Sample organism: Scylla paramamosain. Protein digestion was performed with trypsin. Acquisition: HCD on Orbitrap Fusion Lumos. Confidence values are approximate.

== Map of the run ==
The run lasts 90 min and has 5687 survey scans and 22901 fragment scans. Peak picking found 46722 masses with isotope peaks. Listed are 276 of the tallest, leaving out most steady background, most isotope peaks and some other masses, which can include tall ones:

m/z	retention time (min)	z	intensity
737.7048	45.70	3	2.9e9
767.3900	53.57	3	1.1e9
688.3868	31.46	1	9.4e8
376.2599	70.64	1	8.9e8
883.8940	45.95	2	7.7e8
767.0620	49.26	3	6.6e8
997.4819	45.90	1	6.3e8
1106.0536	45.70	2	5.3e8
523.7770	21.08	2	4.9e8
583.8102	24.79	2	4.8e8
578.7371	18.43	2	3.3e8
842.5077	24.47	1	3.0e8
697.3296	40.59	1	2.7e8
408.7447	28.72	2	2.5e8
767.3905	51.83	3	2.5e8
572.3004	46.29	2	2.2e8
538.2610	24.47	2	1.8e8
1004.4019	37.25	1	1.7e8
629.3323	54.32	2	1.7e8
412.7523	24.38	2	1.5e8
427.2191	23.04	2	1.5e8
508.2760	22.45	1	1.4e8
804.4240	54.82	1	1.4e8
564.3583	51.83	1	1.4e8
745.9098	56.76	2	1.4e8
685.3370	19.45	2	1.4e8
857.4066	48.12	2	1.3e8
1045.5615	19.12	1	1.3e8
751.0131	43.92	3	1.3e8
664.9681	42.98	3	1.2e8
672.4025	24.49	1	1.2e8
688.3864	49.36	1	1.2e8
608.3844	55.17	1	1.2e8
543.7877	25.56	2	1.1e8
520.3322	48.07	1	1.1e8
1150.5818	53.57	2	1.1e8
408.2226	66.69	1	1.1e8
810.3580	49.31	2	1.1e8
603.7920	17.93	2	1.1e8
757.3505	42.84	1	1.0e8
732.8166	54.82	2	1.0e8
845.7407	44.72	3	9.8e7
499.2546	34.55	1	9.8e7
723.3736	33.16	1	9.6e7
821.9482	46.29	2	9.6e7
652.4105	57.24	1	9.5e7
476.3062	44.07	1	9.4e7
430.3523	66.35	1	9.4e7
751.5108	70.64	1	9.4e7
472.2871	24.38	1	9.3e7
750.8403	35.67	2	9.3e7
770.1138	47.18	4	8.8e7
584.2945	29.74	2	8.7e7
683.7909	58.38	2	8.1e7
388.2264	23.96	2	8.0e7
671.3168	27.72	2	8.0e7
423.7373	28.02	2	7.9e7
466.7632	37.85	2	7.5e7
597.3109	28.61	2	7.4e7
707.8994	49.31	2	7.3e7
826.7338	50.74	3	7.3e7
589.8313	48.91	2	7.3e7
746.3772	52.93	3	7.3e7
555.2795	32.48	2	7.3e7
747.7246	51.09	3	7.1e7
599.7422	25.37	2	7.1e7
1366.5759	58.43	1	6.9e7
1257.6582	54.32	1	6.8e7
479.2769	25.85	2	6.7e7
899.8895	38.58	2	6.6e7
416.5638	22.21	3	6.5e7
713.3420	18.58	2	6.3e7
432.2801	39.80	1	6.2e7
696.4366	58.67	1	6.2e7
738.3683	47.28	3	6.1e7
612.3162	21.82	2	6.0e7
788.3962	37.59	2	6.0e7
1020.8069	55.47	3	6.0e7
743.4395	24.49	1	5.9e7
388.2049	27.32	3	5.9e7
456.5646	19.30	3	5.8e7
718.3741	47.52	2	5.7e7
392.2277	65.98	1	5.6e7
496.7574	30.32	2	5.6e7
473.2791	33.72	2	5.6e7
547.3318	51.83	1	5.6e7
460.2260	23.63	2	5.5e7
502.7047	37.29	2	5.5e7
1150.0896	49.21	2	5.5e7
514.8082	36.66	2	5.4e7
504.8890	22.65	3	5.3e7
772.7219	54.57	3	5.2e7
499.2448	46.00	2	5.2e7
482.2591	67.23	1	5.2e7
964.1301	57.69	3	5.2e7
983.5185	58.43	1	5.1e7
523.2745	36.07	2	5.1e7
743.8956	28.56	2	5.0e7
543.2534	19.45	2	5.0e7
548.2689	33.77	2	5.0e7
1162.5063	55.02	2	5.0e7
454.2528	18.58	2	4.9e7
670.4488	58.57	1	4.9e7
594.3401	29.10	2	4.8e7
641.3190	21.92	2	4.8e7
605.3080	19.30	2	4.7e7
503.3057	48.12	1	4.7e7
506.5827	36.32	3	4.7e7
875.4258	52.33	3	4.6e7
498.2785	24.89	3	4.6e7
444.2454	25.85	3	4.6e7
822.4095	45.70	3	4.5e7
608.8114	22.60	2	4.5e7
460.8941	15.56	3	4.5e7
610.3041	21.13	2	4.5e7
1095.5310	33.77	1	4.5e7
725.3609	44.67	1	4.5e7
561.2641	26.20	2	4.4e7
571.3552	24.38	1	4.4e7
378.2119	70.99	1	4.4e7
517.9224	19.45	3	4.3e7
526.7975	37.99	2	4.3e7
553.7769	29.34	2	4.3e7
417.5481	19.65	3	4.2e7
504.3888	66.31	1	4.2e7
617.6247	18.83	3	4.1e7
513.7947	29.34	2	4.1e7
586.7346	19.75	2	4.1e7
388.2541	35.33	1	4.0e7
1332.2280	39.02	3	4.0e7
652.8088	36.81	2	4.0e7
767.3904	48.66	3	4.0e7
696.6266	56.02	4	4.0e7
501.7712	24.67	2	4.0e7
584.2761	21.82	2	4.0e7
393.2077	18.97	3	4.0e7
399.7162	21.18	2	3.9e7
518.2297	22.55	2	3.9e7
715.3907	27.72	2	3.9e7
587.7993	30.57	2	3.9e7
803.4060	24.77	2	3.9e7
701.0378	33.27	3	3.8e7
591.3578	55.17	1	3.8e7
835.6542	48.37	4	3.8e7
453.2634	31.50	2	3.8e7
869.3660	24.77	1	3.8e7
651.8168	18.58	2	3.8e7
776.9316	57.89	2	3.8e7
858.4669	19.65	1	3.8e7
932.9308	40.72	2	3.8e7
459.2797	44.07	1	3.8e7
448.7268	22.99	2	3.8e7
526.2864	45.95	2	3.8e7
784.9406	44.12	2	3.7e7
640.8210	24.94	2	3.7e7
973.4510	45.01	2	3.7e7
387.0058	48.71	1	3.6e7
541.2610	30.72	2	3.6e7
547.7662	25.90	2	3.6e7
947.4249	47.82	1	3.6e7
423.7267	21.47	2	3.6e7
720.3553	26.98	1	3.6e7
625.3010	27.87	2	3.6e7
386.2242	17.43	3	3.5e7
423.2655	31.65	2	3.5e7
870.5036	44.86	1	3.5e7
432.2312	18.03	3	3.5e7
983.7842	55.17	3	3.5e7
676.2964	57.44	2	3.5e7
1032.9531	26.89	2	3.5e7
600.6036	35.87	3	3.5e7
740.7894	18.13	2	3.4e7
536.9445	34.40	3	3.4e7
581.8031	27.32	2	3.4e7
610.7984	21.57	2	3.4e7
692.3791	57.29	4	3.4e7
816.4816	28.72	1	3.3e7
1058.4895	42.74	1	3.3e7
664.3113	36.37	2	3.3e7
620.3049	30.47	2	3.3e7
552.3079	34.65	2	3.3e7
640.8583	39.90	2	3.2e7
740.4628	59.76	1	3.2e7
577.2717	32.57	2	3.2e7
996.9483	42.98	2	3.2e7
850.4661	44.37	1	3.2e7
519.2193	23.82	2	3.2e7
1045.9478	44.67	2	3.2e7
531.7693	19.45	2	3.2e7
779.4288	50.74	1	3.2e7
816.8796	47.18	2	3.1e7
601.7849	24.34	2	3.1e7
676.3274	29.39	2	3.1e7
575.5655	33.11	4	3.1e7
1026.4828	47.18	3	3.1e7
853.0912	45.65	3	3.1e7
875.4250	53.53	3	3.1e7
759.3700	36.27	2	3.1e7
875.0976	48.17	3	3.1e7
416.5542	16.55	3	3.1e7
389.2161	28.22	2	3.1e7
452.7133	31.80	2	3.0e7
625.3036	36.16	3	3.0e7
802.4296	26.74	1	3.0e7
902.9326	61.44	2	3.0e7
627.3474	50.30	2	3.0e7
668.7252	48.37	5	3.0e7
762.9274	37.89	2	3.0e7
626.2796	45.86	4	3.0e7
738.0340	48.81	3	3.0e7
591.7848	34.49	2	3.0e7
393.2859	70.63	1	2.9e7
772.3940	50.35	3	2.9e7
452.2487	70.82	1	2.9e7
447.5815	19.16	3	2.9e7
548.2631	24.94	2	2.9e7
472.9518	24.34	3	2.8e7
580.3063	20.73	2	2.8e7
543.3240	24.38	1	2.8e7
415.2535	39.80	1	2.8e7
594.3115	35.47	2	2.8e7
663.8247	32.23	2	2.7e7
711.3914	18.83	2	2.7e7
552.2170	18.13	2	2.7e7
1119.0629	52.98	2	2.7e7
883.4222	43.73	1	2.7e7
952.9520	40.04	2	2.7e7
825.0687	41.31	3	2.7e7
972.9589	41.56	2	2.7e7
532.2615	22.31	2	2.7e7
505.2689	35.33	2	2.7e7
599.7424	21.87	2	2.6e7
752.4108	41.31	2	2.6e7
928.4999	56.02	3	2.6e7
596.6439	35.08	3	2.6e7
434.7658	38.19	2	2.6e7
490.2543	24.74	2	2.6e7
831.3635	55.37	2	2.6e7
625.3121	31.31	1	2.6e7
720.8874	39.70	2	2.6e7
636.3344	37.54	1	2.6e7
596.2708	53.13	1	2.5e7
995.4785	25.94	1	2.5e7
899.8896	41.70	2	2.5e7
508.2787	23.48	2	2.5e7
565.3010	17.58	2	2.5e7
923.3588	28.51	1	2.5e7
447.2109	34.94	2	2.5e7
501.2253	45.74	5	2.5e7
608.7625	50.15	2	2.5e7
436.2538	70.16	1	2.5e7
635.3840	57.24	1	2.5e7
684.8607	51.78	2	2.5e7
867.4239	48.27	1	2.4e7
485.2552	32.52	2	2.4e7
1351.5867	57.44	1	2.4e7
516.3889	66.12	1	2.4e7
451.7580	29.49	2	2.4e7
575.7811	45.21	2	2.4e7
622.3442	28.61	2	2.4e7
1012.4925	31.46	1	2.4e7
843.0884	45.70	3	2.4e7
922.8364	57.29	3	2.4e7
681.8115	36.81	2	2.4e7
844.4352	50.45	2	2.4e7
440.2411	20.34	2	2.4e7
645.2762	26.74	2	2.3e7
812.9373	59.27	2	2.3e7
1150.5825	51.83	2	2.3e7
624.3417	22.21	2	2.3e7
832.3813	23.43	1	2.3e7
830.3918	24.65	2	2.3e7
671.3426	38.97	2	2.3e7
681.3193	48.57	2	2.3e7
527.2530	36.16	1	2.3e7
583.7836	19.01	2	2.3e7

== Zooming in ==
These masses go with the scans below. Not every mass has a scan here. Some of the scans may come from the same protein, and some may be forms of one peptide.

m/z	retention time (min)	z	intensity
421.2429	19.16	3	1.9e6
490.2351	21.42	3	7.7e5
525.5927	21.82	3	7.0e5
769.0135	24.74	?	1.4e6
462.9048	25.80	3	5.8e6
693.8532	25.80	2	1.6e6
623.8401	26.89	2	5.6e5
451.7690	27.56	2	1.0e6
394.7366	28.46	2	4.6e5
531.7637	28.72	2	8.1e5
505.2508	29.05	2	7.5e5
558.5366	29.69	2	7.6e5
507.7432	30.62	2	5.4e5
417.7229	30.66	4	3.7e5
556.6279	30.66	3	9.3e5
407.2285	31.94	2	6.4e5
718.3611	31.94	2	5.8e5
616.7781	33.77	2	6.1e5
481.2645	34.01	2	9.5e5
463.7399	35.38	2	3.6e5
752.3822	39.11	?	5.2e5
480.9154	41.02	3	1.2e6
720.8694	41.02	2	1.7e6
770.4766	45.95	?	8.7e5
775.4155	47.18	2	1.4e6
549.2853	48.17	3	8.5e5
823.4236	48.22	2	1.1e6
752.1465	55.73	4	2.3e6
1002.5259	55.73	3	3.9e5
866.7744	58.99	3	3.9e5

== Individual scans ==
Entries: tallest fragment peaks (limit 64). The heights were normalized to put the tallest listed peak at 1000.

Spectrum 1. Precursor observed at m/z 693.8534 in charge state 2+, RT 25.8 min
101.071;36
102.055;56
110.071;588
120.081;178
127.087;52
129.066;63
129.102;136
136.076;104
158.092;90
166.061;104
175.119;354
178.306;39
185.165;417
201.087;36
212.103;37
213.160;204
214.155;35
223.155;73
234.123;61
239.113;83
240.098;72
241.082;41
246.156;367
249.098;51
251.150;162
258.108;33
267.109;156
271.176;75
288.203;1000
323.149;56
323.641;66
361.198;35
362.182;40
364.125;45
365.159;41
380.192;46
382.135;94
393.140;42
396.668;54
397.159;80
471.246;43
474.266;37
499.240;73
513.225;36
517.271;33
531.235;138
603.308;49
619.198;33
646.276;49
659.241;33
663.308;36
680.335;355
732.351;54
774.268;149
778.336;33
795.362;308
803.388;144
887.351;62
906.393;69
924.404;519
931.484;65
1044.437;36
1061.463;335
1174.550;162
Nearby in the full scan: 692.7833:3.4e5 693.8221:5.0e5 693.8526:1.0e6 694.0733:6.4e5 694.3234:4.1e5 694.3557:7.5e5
Ion assignments: 288.203 y2, 110.071 imm H, 924.404 y7, 185.165 a2, 680.335 y5, 175.119 y1, 1061.463 y8, 795.362 y6, 213.160 b2, 251.150 internal-IH, 1174.550 y9, 267.109 internal-HE, 531.235 y8^2+, 136.076 imm Y, 382.135 internal-HED, 158.092 y1-17, 239.113 internal-HE-28, 271.176 y2-17, 223.155 internal-IH-28, 906.393 y7-18, 102.055 imm E, 249.098 internal-HE-18, 380.192 internal-IHE, 364.125 internal-HED-18, 393.140 internal-DYN, 362.182 internal-IHE-18, 663.308 y5-17, 1044.437 y8-17, 778.336 y6-17, 517.271 y4
Sequence: VIIHEDYNDLR, probability 99%
Another precursor seems to contribute: QIHHM(+15.99)M(+15.99)AFIEQEANEKAEEIDAR (4+, m/z 693.82): 246.156 y2, 474.266 y4, 603.308 y5, 732.351 y6, 803.388 y7, 931.484 y8

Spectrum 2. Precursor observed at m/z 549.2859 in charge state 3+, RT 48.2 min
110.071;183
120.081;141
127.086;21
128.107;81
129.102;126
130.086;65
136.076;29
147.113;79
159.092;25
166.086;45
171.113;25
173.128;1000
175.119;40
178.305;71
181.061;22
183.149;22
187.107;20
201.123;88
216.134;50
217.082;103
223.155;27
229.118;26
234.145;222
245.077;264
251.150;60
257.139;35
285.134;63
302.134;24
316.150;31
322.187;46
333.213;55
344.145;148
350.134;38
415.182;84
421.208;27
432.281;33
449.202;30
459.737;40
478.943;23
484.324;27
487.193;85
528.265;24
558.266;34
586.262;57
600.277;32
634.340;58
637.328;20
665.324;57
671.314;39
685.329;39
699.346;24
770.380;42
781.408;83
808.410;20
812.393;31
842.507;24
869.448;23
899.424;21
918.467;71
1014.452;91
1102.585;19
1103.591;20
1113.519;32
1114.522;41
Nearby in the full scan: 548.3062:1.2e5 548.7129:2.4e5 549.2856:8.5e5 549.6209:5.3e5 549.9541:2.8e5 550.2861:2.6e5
Ion assignments: 173.128 a2, 245.077 internal-DE, 234.145 y2, 110.071 imm H, 344.145 internal-DEV, 120.081 imm F, 129.102 y1-18, 217.082 internal-DE-28, 201.123 b2, 487.193 internal-HFSD, 415.182 internal-DEVA, 781.408 y7, 147.113 y1, 918.467 y8, 130.086 y1-17, 285.134 internal-HF, 251.150 internal-LH, 634.340 y6, 333.213 y3, 216.134 y2-18, 322.187 internal-ALH, 459.737 y8^2+, 350.134 internal-FSD, 257.139 internal-HF-28, 432.281 y4, 316.150 b3, 449.202 internal-FSDV, 223.155 internal-LH-28, 229.118 internal-ID, 171.113 internal-VA, 302.134 internal-SDV, 1103.591 y10 isotope, 187.107 internal-VS, 1102.585 y10
Sequence: SIDEVALHFSDVVSK, probability 99%

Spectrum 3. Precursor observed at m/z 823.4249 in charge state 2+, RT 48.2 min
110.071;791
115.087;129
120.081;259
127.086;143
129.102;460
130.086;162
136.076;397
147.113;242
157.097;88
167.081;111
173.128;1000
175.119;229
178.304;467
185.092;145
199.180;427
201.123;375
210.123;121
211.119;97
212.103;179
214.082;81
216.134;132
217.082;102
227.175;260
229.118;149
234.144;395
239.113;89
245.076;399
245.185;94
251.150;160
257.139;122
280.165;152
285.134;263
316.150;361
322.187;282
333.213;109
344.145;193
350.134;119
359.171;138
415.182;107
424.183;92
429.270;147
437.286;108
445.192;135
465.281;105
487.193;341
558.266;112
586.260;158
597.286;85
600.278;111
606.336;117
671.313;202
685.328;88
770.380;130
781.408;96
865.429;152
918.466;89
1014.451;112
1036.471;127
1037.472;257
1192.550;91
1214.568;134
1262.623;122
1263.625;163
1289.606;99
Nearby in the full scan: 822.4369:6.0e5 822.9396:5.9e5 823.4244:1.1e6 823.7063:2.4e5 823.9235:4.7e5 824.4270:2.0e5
The same neutral mass as scan 2, at another charge and at about the same time. Shared peaks include that scan's b2, b3, y1, y2, y3, y7 and y8.
Ion assignments: 173.128 a2, 110.071 imm H, 129.102 y1-18, 234.144 y2, 201.123 b2, 316.150 b3, 487.193 internal-HFSD, 322.187 internal-ALH, 120.081 imm F, 147.113 y1, 344.145 internal-DEV, 130.086 y1-17, 445.192 b4, 1214.568 b11, 216.134 y2-18, 350.134 internal-FSD, 333.213 y3, 415.182 internal-DEVA, 781.408 y7, 918.466 y8, 597.286 b6-18
Sequence: SIDEVALHFSDVVSK, probability 99%

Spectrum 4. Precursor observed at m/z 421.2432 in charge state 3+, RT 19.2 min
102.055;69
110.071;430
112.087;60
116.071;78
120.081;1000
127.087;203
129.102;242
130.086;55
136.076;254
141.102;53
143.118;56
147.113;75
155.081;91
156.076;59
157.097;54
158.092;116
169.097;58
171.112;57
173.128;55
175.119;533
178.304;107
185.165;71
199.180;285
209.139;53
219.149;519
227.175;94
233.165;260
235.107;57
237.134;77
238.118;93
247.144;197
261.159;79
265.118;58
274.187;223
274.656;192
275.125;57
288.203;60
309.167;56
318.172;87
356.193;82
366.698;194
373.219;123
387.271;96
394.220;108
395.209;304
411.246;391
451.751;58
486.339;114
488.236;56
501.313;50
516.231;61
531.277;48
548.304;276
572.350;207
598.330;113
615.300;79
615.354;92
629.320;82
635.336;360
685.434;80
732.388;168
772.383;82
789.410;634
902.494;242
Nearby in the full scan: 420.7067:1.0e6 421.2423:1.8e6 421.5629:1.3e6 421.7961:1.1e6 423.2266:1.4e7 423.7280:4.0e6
Ion assignments: 120.081 imm F, 789.410 y7, 175.119 y1, 219.149 a2, 110.071 imm H, 411.246 y3, 635.336 y5, 395.209 y7^2+, 199.180 internal-IL-28, 548.304 y4, 233.165 internal-FI-28, 902.494 y8, 274.187 y2, 127.087 internal-GP-28, 247.144 b2, 366.698 y6^2+, 274.656 y4^2+, 732.388 y6, 158.092 y1-17, 394.220 y3-17, 227.175 internal-IL, 155.081 internal-GP, 318.172 y5^2+, 772.383 y7-17, 261.159 internal-FI, 237.134 internal-HV, 112.087 imm R-17, 451.751 y8^2+, 275.125 internal-HH, 171.112 internal-LG, 309.167 y5-18^2+, 143.118 internal-LG-28, 209.139 internal-HV-28, 531.277 y4-17
Sequence: VFILGPSHHVR, probability 99%

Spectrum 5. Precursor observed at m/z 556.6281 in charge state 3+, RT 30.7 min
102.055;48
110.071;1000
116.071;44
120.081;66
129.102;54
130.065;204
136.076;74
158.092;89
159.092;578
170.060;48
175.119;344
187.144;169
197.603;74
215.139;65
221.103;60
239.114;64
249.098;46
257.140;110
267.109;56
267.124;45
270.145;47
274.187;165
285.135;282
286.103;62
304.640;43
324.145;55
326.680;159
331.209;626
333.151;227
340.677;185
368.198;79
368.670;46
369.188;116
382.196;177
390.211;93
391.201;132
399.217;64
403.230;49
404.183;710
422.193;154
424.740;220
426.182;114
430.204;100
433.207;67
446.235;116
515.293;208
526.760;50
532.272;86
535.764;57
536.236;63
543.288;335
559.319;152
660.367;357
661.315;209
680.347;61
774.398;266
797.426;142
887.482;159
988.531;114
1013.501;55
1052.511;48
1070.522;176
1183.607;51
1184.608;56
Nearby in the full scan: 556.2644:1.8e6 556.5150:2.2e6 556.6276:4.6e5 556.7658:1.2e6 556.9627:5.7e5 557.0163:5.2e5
Ion assignments: 110.071 imm H, 175.119 y1, 543.288 b5, 774.398 y6, 661.315 y5, 515.293 a5, 340.677 b6^2+, 382.196 b7-18^2+, 274.187 y2, 887.482 y7, 391.201 b7^2+, 988.531 y8, 430.204 b4, 158.092 y1-17, 532.272 y4, 680.347 b6, 403.230 y3, 102.055 imm E
Sequence: ARDSIHTLIEEEVR, probability 99%

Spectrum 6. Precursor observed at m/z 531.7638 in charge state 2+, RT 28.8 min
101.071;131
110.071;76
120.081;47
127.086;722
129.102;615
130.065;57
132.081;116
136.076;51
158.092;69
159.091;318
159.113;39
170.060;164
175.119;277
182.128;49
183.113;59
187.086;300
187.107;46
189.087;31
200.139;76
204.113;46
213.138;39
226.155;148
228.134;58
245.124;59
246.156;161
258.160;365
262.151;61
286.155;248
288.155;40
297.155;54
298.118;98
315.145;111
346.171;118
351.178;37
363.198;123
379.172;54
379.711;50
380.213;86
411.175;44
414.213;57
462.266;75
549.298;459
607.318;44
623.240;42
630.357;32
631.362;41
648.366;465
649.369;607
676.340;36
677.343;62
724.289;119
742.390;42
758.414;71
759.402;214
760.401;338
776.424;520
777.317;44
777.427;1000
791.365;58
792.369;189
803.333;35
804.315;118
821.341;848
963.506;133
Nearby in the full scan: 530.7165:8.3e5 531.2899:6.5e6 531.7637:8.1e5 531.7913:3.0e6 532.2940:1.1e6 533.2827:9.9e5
Ion assignments: no assignments
Sequence: not identified

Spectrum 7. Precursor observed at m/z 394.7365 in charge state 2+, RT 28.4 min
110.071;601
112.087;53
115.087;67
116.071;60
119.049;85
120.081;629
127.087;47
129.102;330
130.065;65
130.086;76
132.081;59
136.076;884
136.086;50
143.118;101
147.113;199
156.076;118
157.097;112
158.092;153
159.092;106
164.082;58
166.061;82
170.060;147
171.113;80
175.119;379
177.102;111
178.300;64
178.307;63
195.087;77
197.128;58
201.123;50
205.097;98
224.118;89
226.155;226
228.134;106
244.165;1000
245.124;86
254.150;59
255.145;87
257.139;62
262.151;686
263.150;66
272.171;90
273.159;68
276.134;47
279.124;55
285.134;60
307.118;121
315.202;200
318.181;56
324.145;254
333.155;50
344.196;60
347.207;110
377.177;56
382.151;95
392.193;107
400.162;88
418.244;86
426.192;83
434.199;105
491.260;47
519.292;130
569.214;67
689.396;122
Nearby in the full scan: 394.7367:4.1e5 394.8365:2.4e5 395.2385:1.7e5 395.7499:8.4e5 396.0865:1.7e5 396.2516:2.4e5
Ion assignments: 244.165 y2, 120.081 imm F, 129.102 y1-18, 226.155 y2-18, 147.113 y1, 347.207 a3, 228.134 b2, 130.086 y1-17, 318.181 internal-FAV
Sequence: (+43.01)-ALFAVPK, probability 85%

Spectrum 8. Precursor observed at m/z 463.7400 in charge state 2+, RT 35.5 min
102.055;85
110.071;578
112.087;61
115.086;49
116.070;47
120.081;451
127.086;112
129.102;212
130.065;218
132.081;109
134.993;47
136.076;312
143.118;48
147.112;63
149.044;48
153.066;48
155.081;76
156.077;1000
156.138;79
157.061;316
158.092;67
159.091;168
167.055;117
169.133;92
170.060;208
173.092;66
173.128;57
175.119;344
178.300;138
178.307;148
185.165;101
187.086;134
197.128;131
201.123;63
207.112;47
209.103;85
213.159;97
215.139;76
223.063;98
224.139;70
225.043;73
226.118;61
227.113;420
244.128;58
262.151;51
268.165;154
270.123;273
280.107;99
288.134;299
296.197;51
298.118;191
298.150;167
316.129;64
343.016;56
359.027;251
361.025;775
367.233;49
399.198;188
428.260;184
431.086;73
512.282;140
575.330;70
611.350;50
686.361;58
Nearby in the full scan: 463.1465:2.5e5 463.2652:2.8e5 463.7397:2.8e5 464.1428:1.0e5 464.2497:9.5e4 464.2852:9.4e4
Ion assignments: 156.077 y1, 110.071 imm H, 227.113 y2, 288.134 a2, 298.118 b2-18, 399.198 y4, 159.091 imm W, 298.150 y3, 512.282 y5, 102.055 a1, 209.103 y2-18, 316.129 b2, 226.118 internal-TAA-18, 244.128 internal-TAA, 611.350 y6
Sequence: EWVLTAAH, probability 99%

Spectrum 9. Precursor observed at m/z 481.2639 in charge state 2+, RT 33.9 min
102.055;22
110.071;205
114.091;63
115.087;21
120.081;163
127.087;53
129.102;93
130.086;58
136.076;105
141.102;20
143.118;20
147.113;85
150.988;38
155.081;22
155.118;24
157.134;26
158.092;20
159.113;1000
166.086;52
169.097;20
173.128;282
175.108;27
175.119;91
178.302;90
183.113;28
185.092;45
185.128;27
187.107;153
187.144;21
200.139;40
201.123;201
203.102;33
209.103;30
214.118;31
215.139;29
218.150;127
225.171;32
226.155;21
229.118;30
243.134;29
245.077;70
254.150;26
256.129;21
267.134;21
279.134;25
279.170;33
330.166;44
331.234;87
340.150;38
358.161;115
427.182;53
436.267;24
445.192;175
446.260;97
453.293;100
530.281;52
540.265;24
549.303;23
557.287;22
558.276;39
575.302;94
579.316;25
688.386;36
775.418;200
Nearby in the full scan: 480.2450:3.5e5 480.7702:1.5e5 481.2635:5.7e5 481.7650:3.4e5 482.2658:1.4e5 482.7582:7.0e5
Ion assignments: 159.113 a2, 201.123 y2-17, 775.418 y7, 445.192 internal-SLED, 187.107 b2, 218.150 y2, 358.161 internal-LED, 446.260 y4, 575.302 y5, 129.102 y1-18, 331.234 y3, 147.113 y1, 245.077 internal-ED, 130.086 y1-17, 330.166 internal-SLE, 200.139 y2-18, 558.276 y5-17, 340.150 internal-LED-18, 688.386 y6, 229.118 internal-DL, 243.134 internal-LE, 215.139 internal-LE-28, 185.128 internal-LA, 157.134 internal-LA-28, 557.287 y5-18, 102.055 imm E, 256.129 b3-18, 169.097 b2-18
Sequence: SVSLEDLAK, probability 99%

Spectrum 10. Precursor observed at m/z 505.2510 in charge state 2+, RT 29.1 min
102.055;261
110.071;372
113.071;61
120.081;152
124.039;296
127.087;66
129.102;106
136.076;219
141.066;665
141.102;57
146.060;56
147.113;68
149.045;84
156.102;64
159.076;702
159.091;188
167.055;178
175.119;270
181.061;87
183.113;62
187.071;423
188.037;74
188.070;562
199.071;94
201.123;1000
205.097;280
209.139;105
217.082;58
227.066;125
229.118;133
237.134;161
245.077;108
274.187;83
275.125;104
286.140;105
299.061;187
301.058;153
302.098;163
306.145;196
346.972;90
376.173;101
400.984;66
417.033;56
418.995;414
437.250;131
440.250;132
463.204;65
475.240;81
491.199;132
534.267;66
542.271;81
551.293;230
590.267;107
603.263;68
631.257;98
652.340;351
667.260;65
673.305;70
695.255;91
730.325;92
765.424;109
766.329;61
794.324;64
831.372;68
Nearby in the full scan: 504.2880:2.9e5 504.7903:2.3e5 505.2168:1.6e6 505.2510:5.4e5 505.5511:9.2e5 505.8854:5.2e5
Ion assignments: 652.340 y5, 175.119 y1, 102.055 a1, 551.293 y4, 136.076 imm Y, 437.250 y3, 227.066 b2-18, 765.424 y6, 245.077 b2, 274.187 y2, 534.267 y4-17, 217.082 a2
Sequence: EDLTNYVR, probability 99%

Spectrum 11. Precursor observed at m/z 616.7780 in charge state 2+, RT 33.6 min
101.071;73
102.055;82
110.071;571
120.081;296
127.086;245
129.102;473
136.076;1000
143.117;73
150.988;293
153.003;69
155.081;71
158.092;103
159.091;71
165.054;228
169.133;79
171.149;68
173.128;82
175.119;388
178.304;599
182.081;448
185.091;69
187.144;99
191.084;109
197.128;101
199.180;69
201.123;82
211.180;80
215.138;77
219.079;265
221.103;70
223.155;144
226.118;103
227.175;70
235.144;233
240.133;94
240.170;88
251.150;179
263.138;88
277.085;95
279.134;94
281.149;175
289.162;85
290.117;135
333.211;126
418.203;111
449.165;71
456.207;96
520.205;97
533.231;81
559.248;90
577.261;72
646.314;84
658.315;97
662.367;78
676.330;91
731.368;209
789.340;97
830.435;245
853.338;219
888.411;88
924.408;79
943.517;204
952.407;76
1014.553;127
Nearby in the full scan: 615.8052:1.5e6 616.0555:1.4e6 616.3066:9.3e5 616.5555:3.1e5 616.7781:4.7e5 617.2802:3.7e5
Ion assignments: 136.076 imm Y, 182.081 y1, 120.081 imm F, 853.338 b7, 281.149 y2, 520.205 b4, 789.340 b7-64, 456.207 b4-64, 277.085 b2, 263.138 y2-18, 888.411 b8-64, 102.055 imm E, 924.408 a8, 952.407 b8, 449.165 internal-DFEG
Sequence: M(+15.99)EKDFEGVVY, probability 80%

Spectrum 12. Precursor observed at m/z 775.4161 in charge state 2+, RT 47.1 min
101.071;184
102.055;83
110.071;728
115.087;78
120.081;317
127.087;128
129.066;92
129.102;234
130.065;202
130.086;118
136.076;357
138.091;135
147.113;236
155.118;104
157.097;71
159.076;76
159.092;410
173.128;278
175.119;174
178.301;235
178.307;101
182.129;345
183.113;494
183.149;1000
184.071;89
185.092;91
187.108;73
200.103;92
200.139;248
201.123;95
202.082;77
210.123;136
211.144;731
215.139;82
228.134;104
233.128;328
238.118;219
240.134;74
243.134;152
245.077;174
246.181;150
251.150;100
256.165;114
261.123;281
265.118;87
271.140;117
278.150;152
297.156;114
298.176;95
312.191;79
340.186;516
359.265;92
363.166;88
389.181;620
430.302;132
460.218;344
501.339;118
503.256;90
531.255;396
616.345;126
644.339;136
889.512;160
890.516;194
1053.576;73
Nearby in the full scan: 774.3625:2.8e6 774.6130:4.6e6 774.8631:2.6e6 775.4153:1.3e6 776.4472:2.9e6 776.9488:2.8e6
Ion assignments: 136.076 imm Y, 147.113 y1, 129.102 y1-18, 238.118 b3-18, 101.071 imm Q, 889.512 y8, 246.181 y2, 430.302 y4, 130.086 y1-17, 501.339 y5, 228.134 a3, 359.265 y3, 102.055 imm E, 159.076 b2
Sequence: ASPLEYPYQAALVK, probability 90%

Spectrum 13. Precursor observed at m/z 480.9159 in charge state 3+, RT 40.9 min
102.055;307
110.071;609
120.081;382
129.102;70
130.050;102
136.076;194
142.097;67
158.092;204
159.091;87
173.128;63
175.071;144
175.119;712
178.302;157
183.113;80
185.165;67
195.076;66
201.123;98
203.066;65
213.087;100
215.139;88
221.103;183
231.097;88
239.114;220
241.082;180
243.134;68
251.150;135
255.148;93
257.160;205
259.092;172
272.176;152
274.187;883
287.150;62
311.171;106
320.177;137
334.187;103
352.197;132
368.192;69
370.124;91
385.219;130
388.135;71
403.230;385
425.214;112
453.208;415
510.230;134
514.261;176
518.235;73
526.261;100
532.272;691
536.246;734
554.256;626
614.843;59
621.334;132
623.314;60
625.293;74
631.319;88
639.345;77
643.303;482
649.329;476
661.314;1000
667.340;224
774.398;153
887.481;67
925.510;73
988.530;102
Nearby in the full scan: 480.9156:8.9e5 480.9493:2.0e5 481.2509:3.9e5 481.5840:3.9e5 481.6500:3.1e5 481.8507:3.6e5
Relative to scan 5, this peptide measures about 227.14 Da lighter. The peaks in common include scan 5's y1, y2, y3, y4, y5, y6, y7 and y8. Moved by the same mass: that scan's b4 to 203.066 (b2 here), b6 to 453.208 (b4 here).
Ion assignments: 661.314 y5, 274.187 y2, 536.246 b5-18, 175.119 y1, 532.272 y4, 554.256 b5, 110.071 imm H, 643.303 y5-18, 649.329 b6-18, 453.208 b4, 403.230 y3, 102.055 imm E, 667.340 b6, 239.114 internal-HT, 257.160 y2-17, 158.092 y1-17, 221.103 internal-HT-18, 241.082 internal-EE-18, 514.261 y4-18, 259.092 internal-EE, 774.398 y6, 175.071 a2, 251.150 internal-IH, 352.197 internal-IHT, 385.219 y3-18, 425.214 a4, 334.187 internal-IHT-18, 988.530 y8, 526.261 a5, 201.123 internal-SI, 370.124 internal-EEE-18, 231.097 internal-EE-28, 215.139 internal-TL, 183.113 internal-SI-18, 639.345 a6, 388.135 internal-EEE, 243.134 internal-IE, 887.481 y7, 203.066 b2, 173.128 internal-SI-28
Sequence: DSIHTLIEEEVR, probability 99%

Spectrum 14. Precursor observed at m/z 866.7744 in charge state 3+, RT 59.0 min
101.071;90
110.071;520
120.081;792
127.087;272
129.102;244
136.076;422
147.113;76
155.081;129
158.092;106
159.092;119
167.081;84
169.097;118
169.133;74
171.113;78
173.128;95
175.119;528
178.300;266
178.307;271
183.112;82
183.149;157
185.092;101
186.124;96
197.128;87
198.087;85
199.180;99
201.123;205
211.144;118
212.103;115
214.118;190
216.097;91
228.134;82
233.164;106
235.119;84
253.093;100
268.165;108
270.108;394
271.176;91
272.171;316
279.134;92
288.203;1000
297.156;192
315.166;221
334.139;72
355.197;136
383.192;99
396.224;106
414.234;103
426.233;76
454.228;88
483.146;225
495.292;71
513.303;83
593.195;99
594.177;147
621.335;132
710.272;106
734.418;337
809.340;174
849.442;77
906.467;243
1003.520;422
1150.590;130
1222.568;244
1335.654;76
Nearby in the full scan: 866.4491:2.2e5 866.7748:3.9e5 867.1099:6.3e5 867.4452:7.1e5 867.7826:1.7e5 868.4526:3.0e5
Ion assignments: 288.203 y2, 120.081 imm F, 175.119 y1, 110.071 imm H, 1003.520 y9, 270.108 internal-PGD, 734.418 y6, 127.087 internal-PG-28, 1222.568 b11, 906.467 y8, 483.146 internal-HDDD, 315.166 b3, 201.123 internal-TV, 297.156 b3-18, 214.118 b2, 621.335 y5, 1150.590 y10, 155.081 internal-PG, 158.092 y1-17, 396.224 b4-18, 414.234 b4, 253.093 internal-HD, 383.192 internal-PGDL, 186.124 a2, 173.128 internal-TV-28, 271.176 y2-17, 216.097 internal-NT, 101.071 imm Q, 454.228 internal-PGDLA, 198.087 internal-NT-18, 513.303 b5, 228.134 internal-VQ, 183.112 internal-TV-18, 849.442 y7, 1335.654 b12, 334.139 internal-AFD, 495.292 b5-18
Sequence: VNTVVVQHDDDLIFPGDLAFDLR, probability 99%

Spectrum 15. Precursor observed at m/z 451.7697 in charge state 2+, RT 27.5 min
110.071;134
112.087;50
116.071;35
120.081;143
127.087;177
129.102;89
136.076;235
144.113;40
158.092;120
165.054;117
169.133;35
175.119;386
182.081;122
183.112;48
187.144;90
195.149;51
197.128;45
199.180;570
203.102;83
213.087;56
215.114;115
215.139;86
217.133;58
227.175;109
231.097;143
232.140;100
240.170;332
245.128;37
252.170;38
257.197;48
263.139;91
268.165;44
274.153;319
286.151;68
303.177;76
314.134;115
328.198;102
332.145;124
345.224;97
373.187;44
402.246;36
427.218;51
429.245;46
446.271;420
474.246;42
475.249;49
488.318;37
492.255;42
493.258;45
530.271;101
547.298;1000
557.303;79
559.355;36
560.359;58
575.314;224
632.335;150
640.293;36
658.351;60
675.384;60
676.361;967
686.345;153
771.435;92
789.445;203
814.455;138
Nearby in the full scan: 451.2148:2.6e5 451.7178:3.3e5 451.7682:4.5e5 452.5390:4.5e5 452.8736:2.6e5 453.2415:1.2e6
Ion assignments: 676.361 y6, 199.180 a2, 446.271 y4, 175.119 y1, 575.314 y5, 789.445 y7, 231.097 internal-TE, 332.145 internal-TET, 158.092 y1-17, 314.134 internal-TET-18, 215.114 y2-17, 227.175 b2, 328.198 y3-17, 232.140 y2, 345.224 y3, 771.435 y7-18, 187.144 internal-LT-28, 215.139 internal-LT, 203.102 internal-TE-28, 557.303 y5-18, 658.351 y6-18, 213.087 internal-TE-18, 112.087 imm R-17, 429.245 y4-17, 197.128 internal-LT-18
Sequence: LLTETLGR, probability 99%

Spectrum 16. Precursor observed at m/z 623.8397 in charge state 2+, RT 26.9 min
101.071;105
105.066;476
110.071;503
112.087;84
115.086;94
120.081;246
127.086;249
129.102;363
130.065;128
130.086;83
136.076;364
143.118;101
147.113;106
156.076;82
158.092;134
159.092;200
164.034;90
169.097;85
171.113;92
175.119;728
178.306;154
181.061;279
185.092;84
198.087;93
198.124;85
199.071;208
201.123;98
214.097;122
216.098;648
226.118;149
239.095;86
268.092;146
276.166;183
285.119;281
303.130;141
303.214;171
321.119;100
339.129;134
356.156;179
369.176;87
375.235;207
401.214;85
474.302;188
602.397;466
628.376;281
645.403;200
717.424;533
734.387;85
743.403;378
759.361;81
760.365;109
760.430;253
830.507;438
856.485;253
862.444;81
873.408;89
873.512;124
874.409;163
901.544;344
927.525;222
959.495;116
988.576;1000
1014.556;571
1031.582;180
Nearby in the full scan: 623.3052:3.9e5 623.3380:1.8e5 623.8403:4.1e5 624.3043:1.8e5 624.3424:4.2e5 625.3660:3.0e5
Ion assignments: 175.119 y1, 216.098 b2, 1014.556 y9-17, 743.403 y6-17, 628.376 y5-17, 285.119 b3-18, 760.430 y6, 856.485 y7-17, 927.525 y8-17, 199.071 b2-17, 375.235 y3, 645.403 y5, 474.302 y4, 276.166 y2, 1031.582 y9, 356.156 b4-18, 303.130 b3, 158.092 y1-17, 873.512 y7, 101.071 imm Q, 198.087 b2-18, 112.087 imm R-17
Sequence: SQSAIDK(+43.01)VVTR, probability 90%

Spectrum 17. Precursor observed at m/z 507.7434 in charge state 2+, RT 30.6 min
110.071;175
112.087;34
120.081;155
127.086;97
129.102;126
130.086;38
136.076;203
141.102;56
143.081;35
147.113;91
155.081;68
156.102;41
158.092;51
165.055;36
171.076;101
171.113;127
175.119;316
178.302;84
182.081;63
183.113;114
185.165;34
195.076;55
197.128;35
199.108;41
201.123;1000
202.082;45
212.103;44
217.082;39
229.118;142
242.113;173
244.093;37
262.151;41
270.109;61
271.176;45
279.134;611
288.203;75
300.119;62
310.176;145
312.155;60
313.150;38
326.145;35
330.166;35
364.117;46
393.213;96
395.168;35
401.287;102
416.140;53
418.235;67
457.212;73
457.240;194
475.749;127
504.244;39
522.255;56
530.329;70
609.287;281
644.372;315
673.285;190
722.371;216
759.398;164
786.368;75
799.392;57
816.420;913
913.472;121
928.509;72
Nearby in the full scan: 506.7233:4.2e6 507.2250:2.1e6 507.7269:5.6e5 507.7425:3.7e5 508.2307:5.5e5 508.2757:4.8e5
Ion assignments: 201.123 a2, 609.287 y5-64, 722.371 y6-64, 136.076 imm Y, 673.285 y5, 310.176 y2, 229.118 b2, 129.102 y1-18, 393.213 y3-64, 147.113 y1, 786.368 y6, 457.212 y3, 312.155 internal-LSE-18, 522.255 y4-64, 364.117 internal-SEM(+15.99), 130.086 y1-17, 330.166 internal-LSE
Sequence: DLLSEM(+15.99)YK, probability 80%

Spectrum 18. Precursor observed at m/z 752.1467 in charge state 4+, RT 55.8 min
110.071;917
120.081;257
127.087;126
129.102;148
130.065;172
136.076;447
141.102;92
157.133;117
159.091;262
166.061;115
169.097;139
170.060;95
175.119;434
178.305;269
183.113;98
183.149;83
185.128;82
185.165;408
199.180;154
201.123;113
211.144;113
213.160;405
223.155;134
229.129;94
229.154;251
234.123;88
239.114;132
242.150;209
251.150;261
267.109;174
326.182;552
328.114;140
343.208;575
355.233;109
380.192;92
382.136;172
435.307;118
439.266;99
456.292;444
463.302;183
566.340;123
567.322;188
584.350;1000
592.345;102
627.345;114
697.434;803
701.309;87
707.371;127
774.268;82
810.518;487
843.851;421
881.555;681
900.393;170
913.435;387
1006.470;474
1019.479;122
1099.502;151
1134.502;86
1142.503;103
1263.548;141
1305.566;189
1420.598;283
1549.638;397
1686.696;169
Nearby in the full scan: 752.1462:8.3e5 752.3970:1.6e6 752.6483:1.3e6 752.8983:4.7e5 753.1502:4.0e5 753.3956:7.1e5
Ion assignments: 584.350 y5, 110.071 imm H, 697.434 y6, 881.555 y8, 343.208 y3, 326.182 y3-17, 810.518 y7, 1006.470 b17^2+, 136.076 imm Y, 456.292 y4, 175.119 y1, 185.165 a2, 213.160 b2, 251.150 internal-IH, 242.150 internal-IQ, 567.322 y5-17, 463.302 b4, 267.109 internal-HE, 382.136 internal-HED, 1099.502 b9, 169.097 internal-PA, 223.155 internal-IH-28, 239.114 internal-HE-28, 707.371 b6, 435.307 a4, 157.133 internal-IA-28, 211.144 internal-LP, 355.233 internal-LIQ, 592.345 b5, 439.266 y4-17, 229.129 y2-17, 380.192 internal-IHE, 141.102 internal-PA-28, 183.149 internal-LP-28, 185.128 internal-IA
Sequence: VIIHEDYNDLRIEDGNDIALIQLPAR, probability 99%

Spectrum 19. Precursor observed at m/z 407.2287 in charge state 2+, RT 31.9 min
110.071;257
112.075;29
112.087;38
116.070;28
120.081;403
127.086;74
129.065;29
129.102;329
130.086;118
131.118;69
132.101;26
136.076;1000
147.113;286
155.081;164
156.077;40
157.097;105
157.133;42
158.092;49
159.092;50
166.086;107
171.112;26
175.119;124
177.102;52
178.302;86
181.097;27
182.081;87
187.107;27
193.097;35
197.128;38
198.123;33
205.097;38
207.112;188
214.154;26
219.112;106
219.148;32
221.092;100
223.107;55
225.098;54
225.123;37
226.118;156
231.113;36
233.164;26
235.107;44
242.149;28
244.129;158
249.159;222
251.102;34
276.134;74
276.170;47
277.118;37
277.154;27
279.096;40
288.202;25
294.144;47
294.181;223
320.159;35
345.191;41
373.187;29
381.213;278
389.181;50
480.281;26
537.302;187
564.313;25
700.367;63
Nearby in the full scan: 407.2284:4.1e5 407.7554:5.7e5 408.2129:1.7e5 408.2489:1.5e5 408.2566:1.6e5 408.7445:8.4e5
Ion assignments: 136.076 imm Y, 120.081 imm F, 129.102 y1-18, 147.113 y1, 381.213 y3, 294.181 y2, 249.159 a2, 207.112 internal-SF-28, 537.302 y5, 244.129 internal-GVS, 226.118 internal-GVS-18, 130.086 y1-17, 157.097 internal-GV, 221.092 internal-YG, 700.367 y6, 276.170 y2-18, 235.107 internal-SF, 320.159 internal-YGV, 193.097 internal-YG-28, 277.154 b2, 187.107 internal-VS, 480.281 y4
Sequence: LYGVSFK, probability 99%

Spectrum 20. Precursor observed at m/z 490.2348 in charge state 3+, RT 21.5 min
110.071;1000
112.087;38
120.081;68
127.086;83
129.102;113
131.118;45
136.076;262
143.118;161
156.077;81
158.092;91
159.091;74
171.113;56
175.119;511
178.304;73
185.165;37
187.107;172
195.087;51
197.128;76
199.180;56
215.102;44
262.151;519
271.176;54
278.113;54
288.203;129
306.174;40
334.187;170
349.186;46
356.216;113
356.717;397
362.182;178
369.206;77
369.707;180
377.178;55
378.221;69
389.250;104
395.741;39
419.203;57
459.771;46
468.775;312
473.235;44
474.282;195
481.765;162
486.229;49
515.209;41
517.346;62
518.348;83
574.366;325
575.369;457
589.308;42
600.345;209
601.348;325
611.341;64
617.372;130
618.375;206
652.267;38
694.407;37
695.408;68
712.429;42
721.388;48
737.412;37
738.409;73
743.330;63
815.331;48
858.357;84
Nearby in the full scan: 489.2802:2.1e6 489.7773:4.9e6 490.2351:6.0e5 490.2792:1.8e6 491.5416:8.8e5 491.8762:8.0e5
Ion assignments: 110.071 imm H, 175.119 y1, 474.282 y3, 187.107 a2, 288.203 y2, 158.092 y1-17, 858.357 b7, 159.091 imm W, 611.341 y4, 743.330 b6, 419.203 y6-18^2+, 271.176 y2-17, 486.229 b4, 215.102 b2, 306.174 y4^2+, 112.087 imm R-17
Sequence: DVRDQEDHWIR, probability 99%

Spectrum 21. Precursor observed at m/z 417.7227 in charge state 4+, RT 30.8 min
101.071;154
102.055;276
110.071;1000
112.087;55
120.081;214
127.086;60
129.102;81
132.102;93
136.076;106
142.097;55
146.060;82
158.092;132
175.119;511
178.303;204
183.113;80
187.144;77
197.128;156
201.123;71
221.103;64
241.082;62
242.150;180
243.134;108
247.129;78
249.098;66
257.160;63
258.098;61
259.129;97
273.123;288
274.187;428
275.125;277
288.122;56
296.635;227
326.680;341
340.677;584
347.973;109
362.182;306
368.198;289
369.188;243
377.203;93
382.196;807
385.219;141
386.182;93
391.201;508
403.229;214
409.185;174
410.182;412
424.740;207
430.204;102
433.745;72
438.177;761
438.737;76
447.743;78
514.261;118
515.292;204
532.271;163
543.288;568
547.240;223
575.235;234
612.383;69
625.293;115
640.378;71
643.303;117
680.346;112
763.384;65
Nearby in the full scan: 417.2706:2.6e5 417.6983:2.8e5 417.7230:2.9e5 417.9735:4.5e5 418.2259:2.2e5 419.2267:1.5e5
The same neutral mass as scan 5, in a different charge state and at about the same time. Recurring here: that scan's b5, b6, b6^2+, b7^2+, y1, y2, y3 and y4.
Ion assignments: 110.071 imm H, 382.196 b7-18^2+, 340.677 b6^2+, 543.288 b5, 175.119 y1, 391.201 b7^2+, 274.187 y2, 102.055 imm E, 403.229 y3, 515.292 a5, 532.271 y4, 385.219 y3-18, 158.092 y1-17, 514.261 y4-18, 643.303 y5-18, 680.346 b6, 243.134 internal-IE, 430.204 b4, 183.113 internal-SI-18, 447.743 b8^2+, 438.737 b8-18^2+, 201.123 internal-SI, 763.384 b7-18, 257.160 y2-17, 112.087 imm R-17
Sequence: ARDSIHTLIEEEVR, probability 99%

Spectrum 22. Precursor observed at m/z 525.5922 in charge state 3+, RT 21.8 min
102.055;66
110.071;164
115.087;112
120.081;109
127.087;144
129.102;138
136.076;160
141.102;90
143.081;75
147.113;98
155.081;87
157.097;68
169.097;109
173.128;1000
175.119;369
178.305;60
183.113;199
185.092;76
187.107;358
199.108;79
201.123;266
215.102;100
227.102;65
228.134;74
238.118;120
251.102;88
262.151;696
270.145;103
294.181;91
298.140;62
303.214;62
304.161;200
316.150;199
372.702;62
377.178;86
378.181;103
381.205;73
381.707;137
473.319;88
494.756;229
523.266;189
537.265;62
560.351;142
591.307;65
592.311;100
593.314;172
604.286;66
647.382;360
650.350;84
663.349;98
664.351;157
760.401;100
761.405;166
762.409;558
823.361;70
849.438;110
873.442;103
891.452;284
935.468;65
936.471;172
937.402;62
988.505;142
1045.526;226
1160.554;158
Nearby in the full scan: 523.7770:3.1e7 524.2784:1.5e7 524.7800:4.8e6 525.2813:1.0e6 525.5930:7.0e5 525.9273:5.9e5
Ion assignments: 173.128 a2, 762.409 y7, 175.119 y1, 647.382 y6, 187.107 internal-DV-28, 891.452 y8, 201.123 b2, 494.756 y9^2+, 1045.526 y10, 183.113 b2-18, 316.150 b3, 523.266 y10^2+, 1160.554 y11, 127.087 internal-GP-28, 560.351 y5, 988.505 y9, 381.707 y7^2+, 873.442 y8-18, 215.102 internal-DV, 473.319 y4, 155.081 internal-GP, 199.108 internal-PE-28, 102.055 imm E, 227.102 internal-PE, 372.702 y7-18^2+, 303.214 y2, 298.140 b3-18
Sequence: SLDVDGPEDSSGIKR, probability 99%

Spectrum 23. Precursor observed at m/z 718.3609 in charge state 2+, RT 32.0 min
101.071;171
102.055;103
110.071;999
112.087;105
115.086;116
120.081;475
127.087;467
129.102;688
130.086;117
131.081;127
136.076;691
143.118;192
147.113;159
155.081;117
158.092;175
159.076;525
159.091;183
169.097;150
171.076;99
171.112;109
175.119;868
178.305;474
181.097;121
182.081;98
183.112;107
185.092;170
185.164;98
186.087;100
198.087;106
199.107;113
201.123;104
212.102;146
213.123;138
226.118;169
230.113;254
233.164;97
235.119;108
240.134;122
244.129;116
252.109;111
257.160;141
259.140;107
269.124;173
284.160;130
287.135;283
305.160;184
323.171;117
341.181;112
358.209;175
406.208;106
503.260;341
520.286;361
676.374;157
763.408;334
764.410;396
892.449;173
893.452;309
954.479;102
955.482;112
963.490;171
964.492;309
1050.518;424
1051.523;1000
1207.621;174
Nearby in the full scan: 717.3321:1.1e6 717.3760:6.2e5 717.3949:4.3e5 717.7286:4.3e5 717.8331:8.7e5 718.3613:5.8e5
Ion assignments: 175.119 y1, 159.076 b2, 120.081 imm F, 1050.518 y10, 520.286 y4, 503.260 y4-17, 763.408 y7, 287.135 b4, 230.113 b3, 305.160 y2-17, 158.092 y1-17, 892.449 y8, 269.124 b4-18, 963.490 y9, 226.118 internal-GVS-18, 676.374 y6, 212.102 b3-18, 131.081 a2, 244.129 internal-GVS, 341.181 internal-SGVP, 259.140 a4, 406.208 y3-17, 112.087 imm R-17, 102.055 imm E, 186.087 internal-GAG
Sequence: TGAGVSAESGVPTFR, probability 99%

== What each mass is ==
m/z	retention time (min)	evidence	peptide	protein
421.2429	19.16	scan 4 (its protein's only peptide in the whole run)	VFILGPSHHVR	Protein MEMO1 (A0AAW0TRD5) (rests on one peptide)
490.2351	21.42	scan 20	DVRDQEDHWIR	Acireductone dioxygenase (A0AAW0UTM3)
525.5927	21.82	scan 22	SLDVDGPEDSSGIKR	palmitoyl-protein hydrolase (A0AAW0UNW6)
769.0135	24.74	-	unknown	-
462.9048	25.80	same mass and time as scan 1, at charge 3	VIIHEDYNDLR	Peptidase S1 domain-containing protein (A0AAW0TZH5)
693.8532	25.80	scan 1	VIIHEDYNDLR	Peptidase S1 domain-containing protein (A0AAW0TZH5)
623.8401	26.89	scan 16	SQSAIDK(+43.01)VVTR	Large ribosomal subunit protein eL31 (A0AAW0UCP5)
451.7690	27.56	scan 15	LLTETLGR	Cleavage and polyadenylation specificity factor subunit 5 (A0AAW0UGI0)
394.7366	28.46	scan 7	(+43.01)-ALFAVPK	Cleavage and polyadenylation specificity factor subunit 5 (A0AAW0UGI0)
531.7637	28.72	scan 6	unknown	-
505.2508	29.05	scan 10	EDLTNYVR	ZP domain-containing protein (A0AAW0V3N8)
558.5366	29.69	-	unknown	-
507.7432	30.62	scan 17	DLLSEM(+15.99)YK (uncertain)	glutathione transferase (A0AAW0TIX1), if the peptide is right
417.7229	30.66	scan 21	ARDSIHTLIEEEVR	palmitoyl-protein hydrolase (A0AAW0UNW6)
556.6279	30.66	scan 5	ARDSIHTLIEEEVR	palmitoyl-protein hydrolase (A0AAW0UNW6)
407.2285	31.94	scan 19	LYGVSFK	Large ribosomal subunit protein eL31 (A0AAW0UCP5)
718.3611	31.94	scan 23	TGAGVSAESGVPTFR	NAD-dependent protein deacylase (A0AAW0V362)
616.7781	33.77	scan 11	M(+15.99)EKDFEGVVY (uncertain)	ZP domain-containing protein (A0AAW0V3N8), if the peptide is right
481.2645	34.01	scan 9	SVSLEDLAK	Acireductone dioxygenase (A0AAW0UTM3)
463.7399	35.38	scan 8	EWVLTAAH	Peptidase S1 domain-containing protein (A0AAW0TZH5)
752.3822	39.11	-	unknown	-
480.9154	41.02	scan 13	DSIHTLIEEEVR	palmitoyl-protein hydrolase (A0AAW0UNW6)
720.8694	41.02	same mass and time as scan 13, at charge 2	DSIHTLIEEEVR	palmitoyl-protein hydrolase (A0AAW0UNW6)
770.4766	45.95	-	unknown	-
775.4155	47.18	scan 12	ASPLEYPYQAALVK	Peptidase S1 domain-containing protein (A0AAW0TZH5)
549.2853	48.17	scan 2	SIDEVALHFSDVVSK	glutathione transferase (A0AAW0TIX1)
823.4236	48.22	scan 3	SIDEVALHFSDVVSK	glutathione transferase (A0AAW0TIX1)
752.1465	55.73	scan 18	VIIHEDYNDLRIEDGNDIALIQLPAR	Peptidase S1 domain-containing protein (A0AAW0TZH5)
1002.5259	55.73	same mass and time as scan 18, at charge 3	VIIHEDYNDLRIEDGNDIALIQLPAR	Peptidase S1 domain-containing protein (A0AAW0TZH5)
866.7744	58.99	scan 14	VNTVVVQHDDDLIFPGDLAFDLR	ZP domain-containing protein (A0AAW0V3N8)

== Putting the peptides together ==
- Scans 1, 8, 12 and 18: 4 peptides of Peptidase S1 domain-containing protein (O3P69_014856, A0AAW0TZH5). These scans cover residues 386-399, 415-422 and 454-479 of its 618 residues.
- Scans 5, 13, 21 and 22: 3 peptides of palmitoyl-protein hydrolase (O3P69_002570, A0AAW0UNW6). These scans cover residues 77-105 of its 225 residues.
- Scans 7 and 15: 2 peptides of Cleavage and polyadenylation specificity factor subunit 5 (O3P69_003389, A0AAW0UGI0). These scans cover residues 139-146 and 198-204 of its 242 residues.
- Scans 9 and 20: 2 peptides of Acireductone dioxygenase (O3P69_000518, A0AAW0UTM3). These scans cover residues 80-88 and 162-172 of its 238 residues.
- Scans 10 and 14: 2 peptides of ZP domain-containing protein (O3P69_007402, A0AAW0V3N8). These scans cover residues 29-36 and 114-136 of its 194 residues. Scan 11 may belong here too.
- Scans 16 and 19: 2 peptides of Large ribosomal subunit protein eL31 (O3P69_004599, A0AAW0UCP5). These scans cover residues 10-20 and 30-36 of its 125 residues.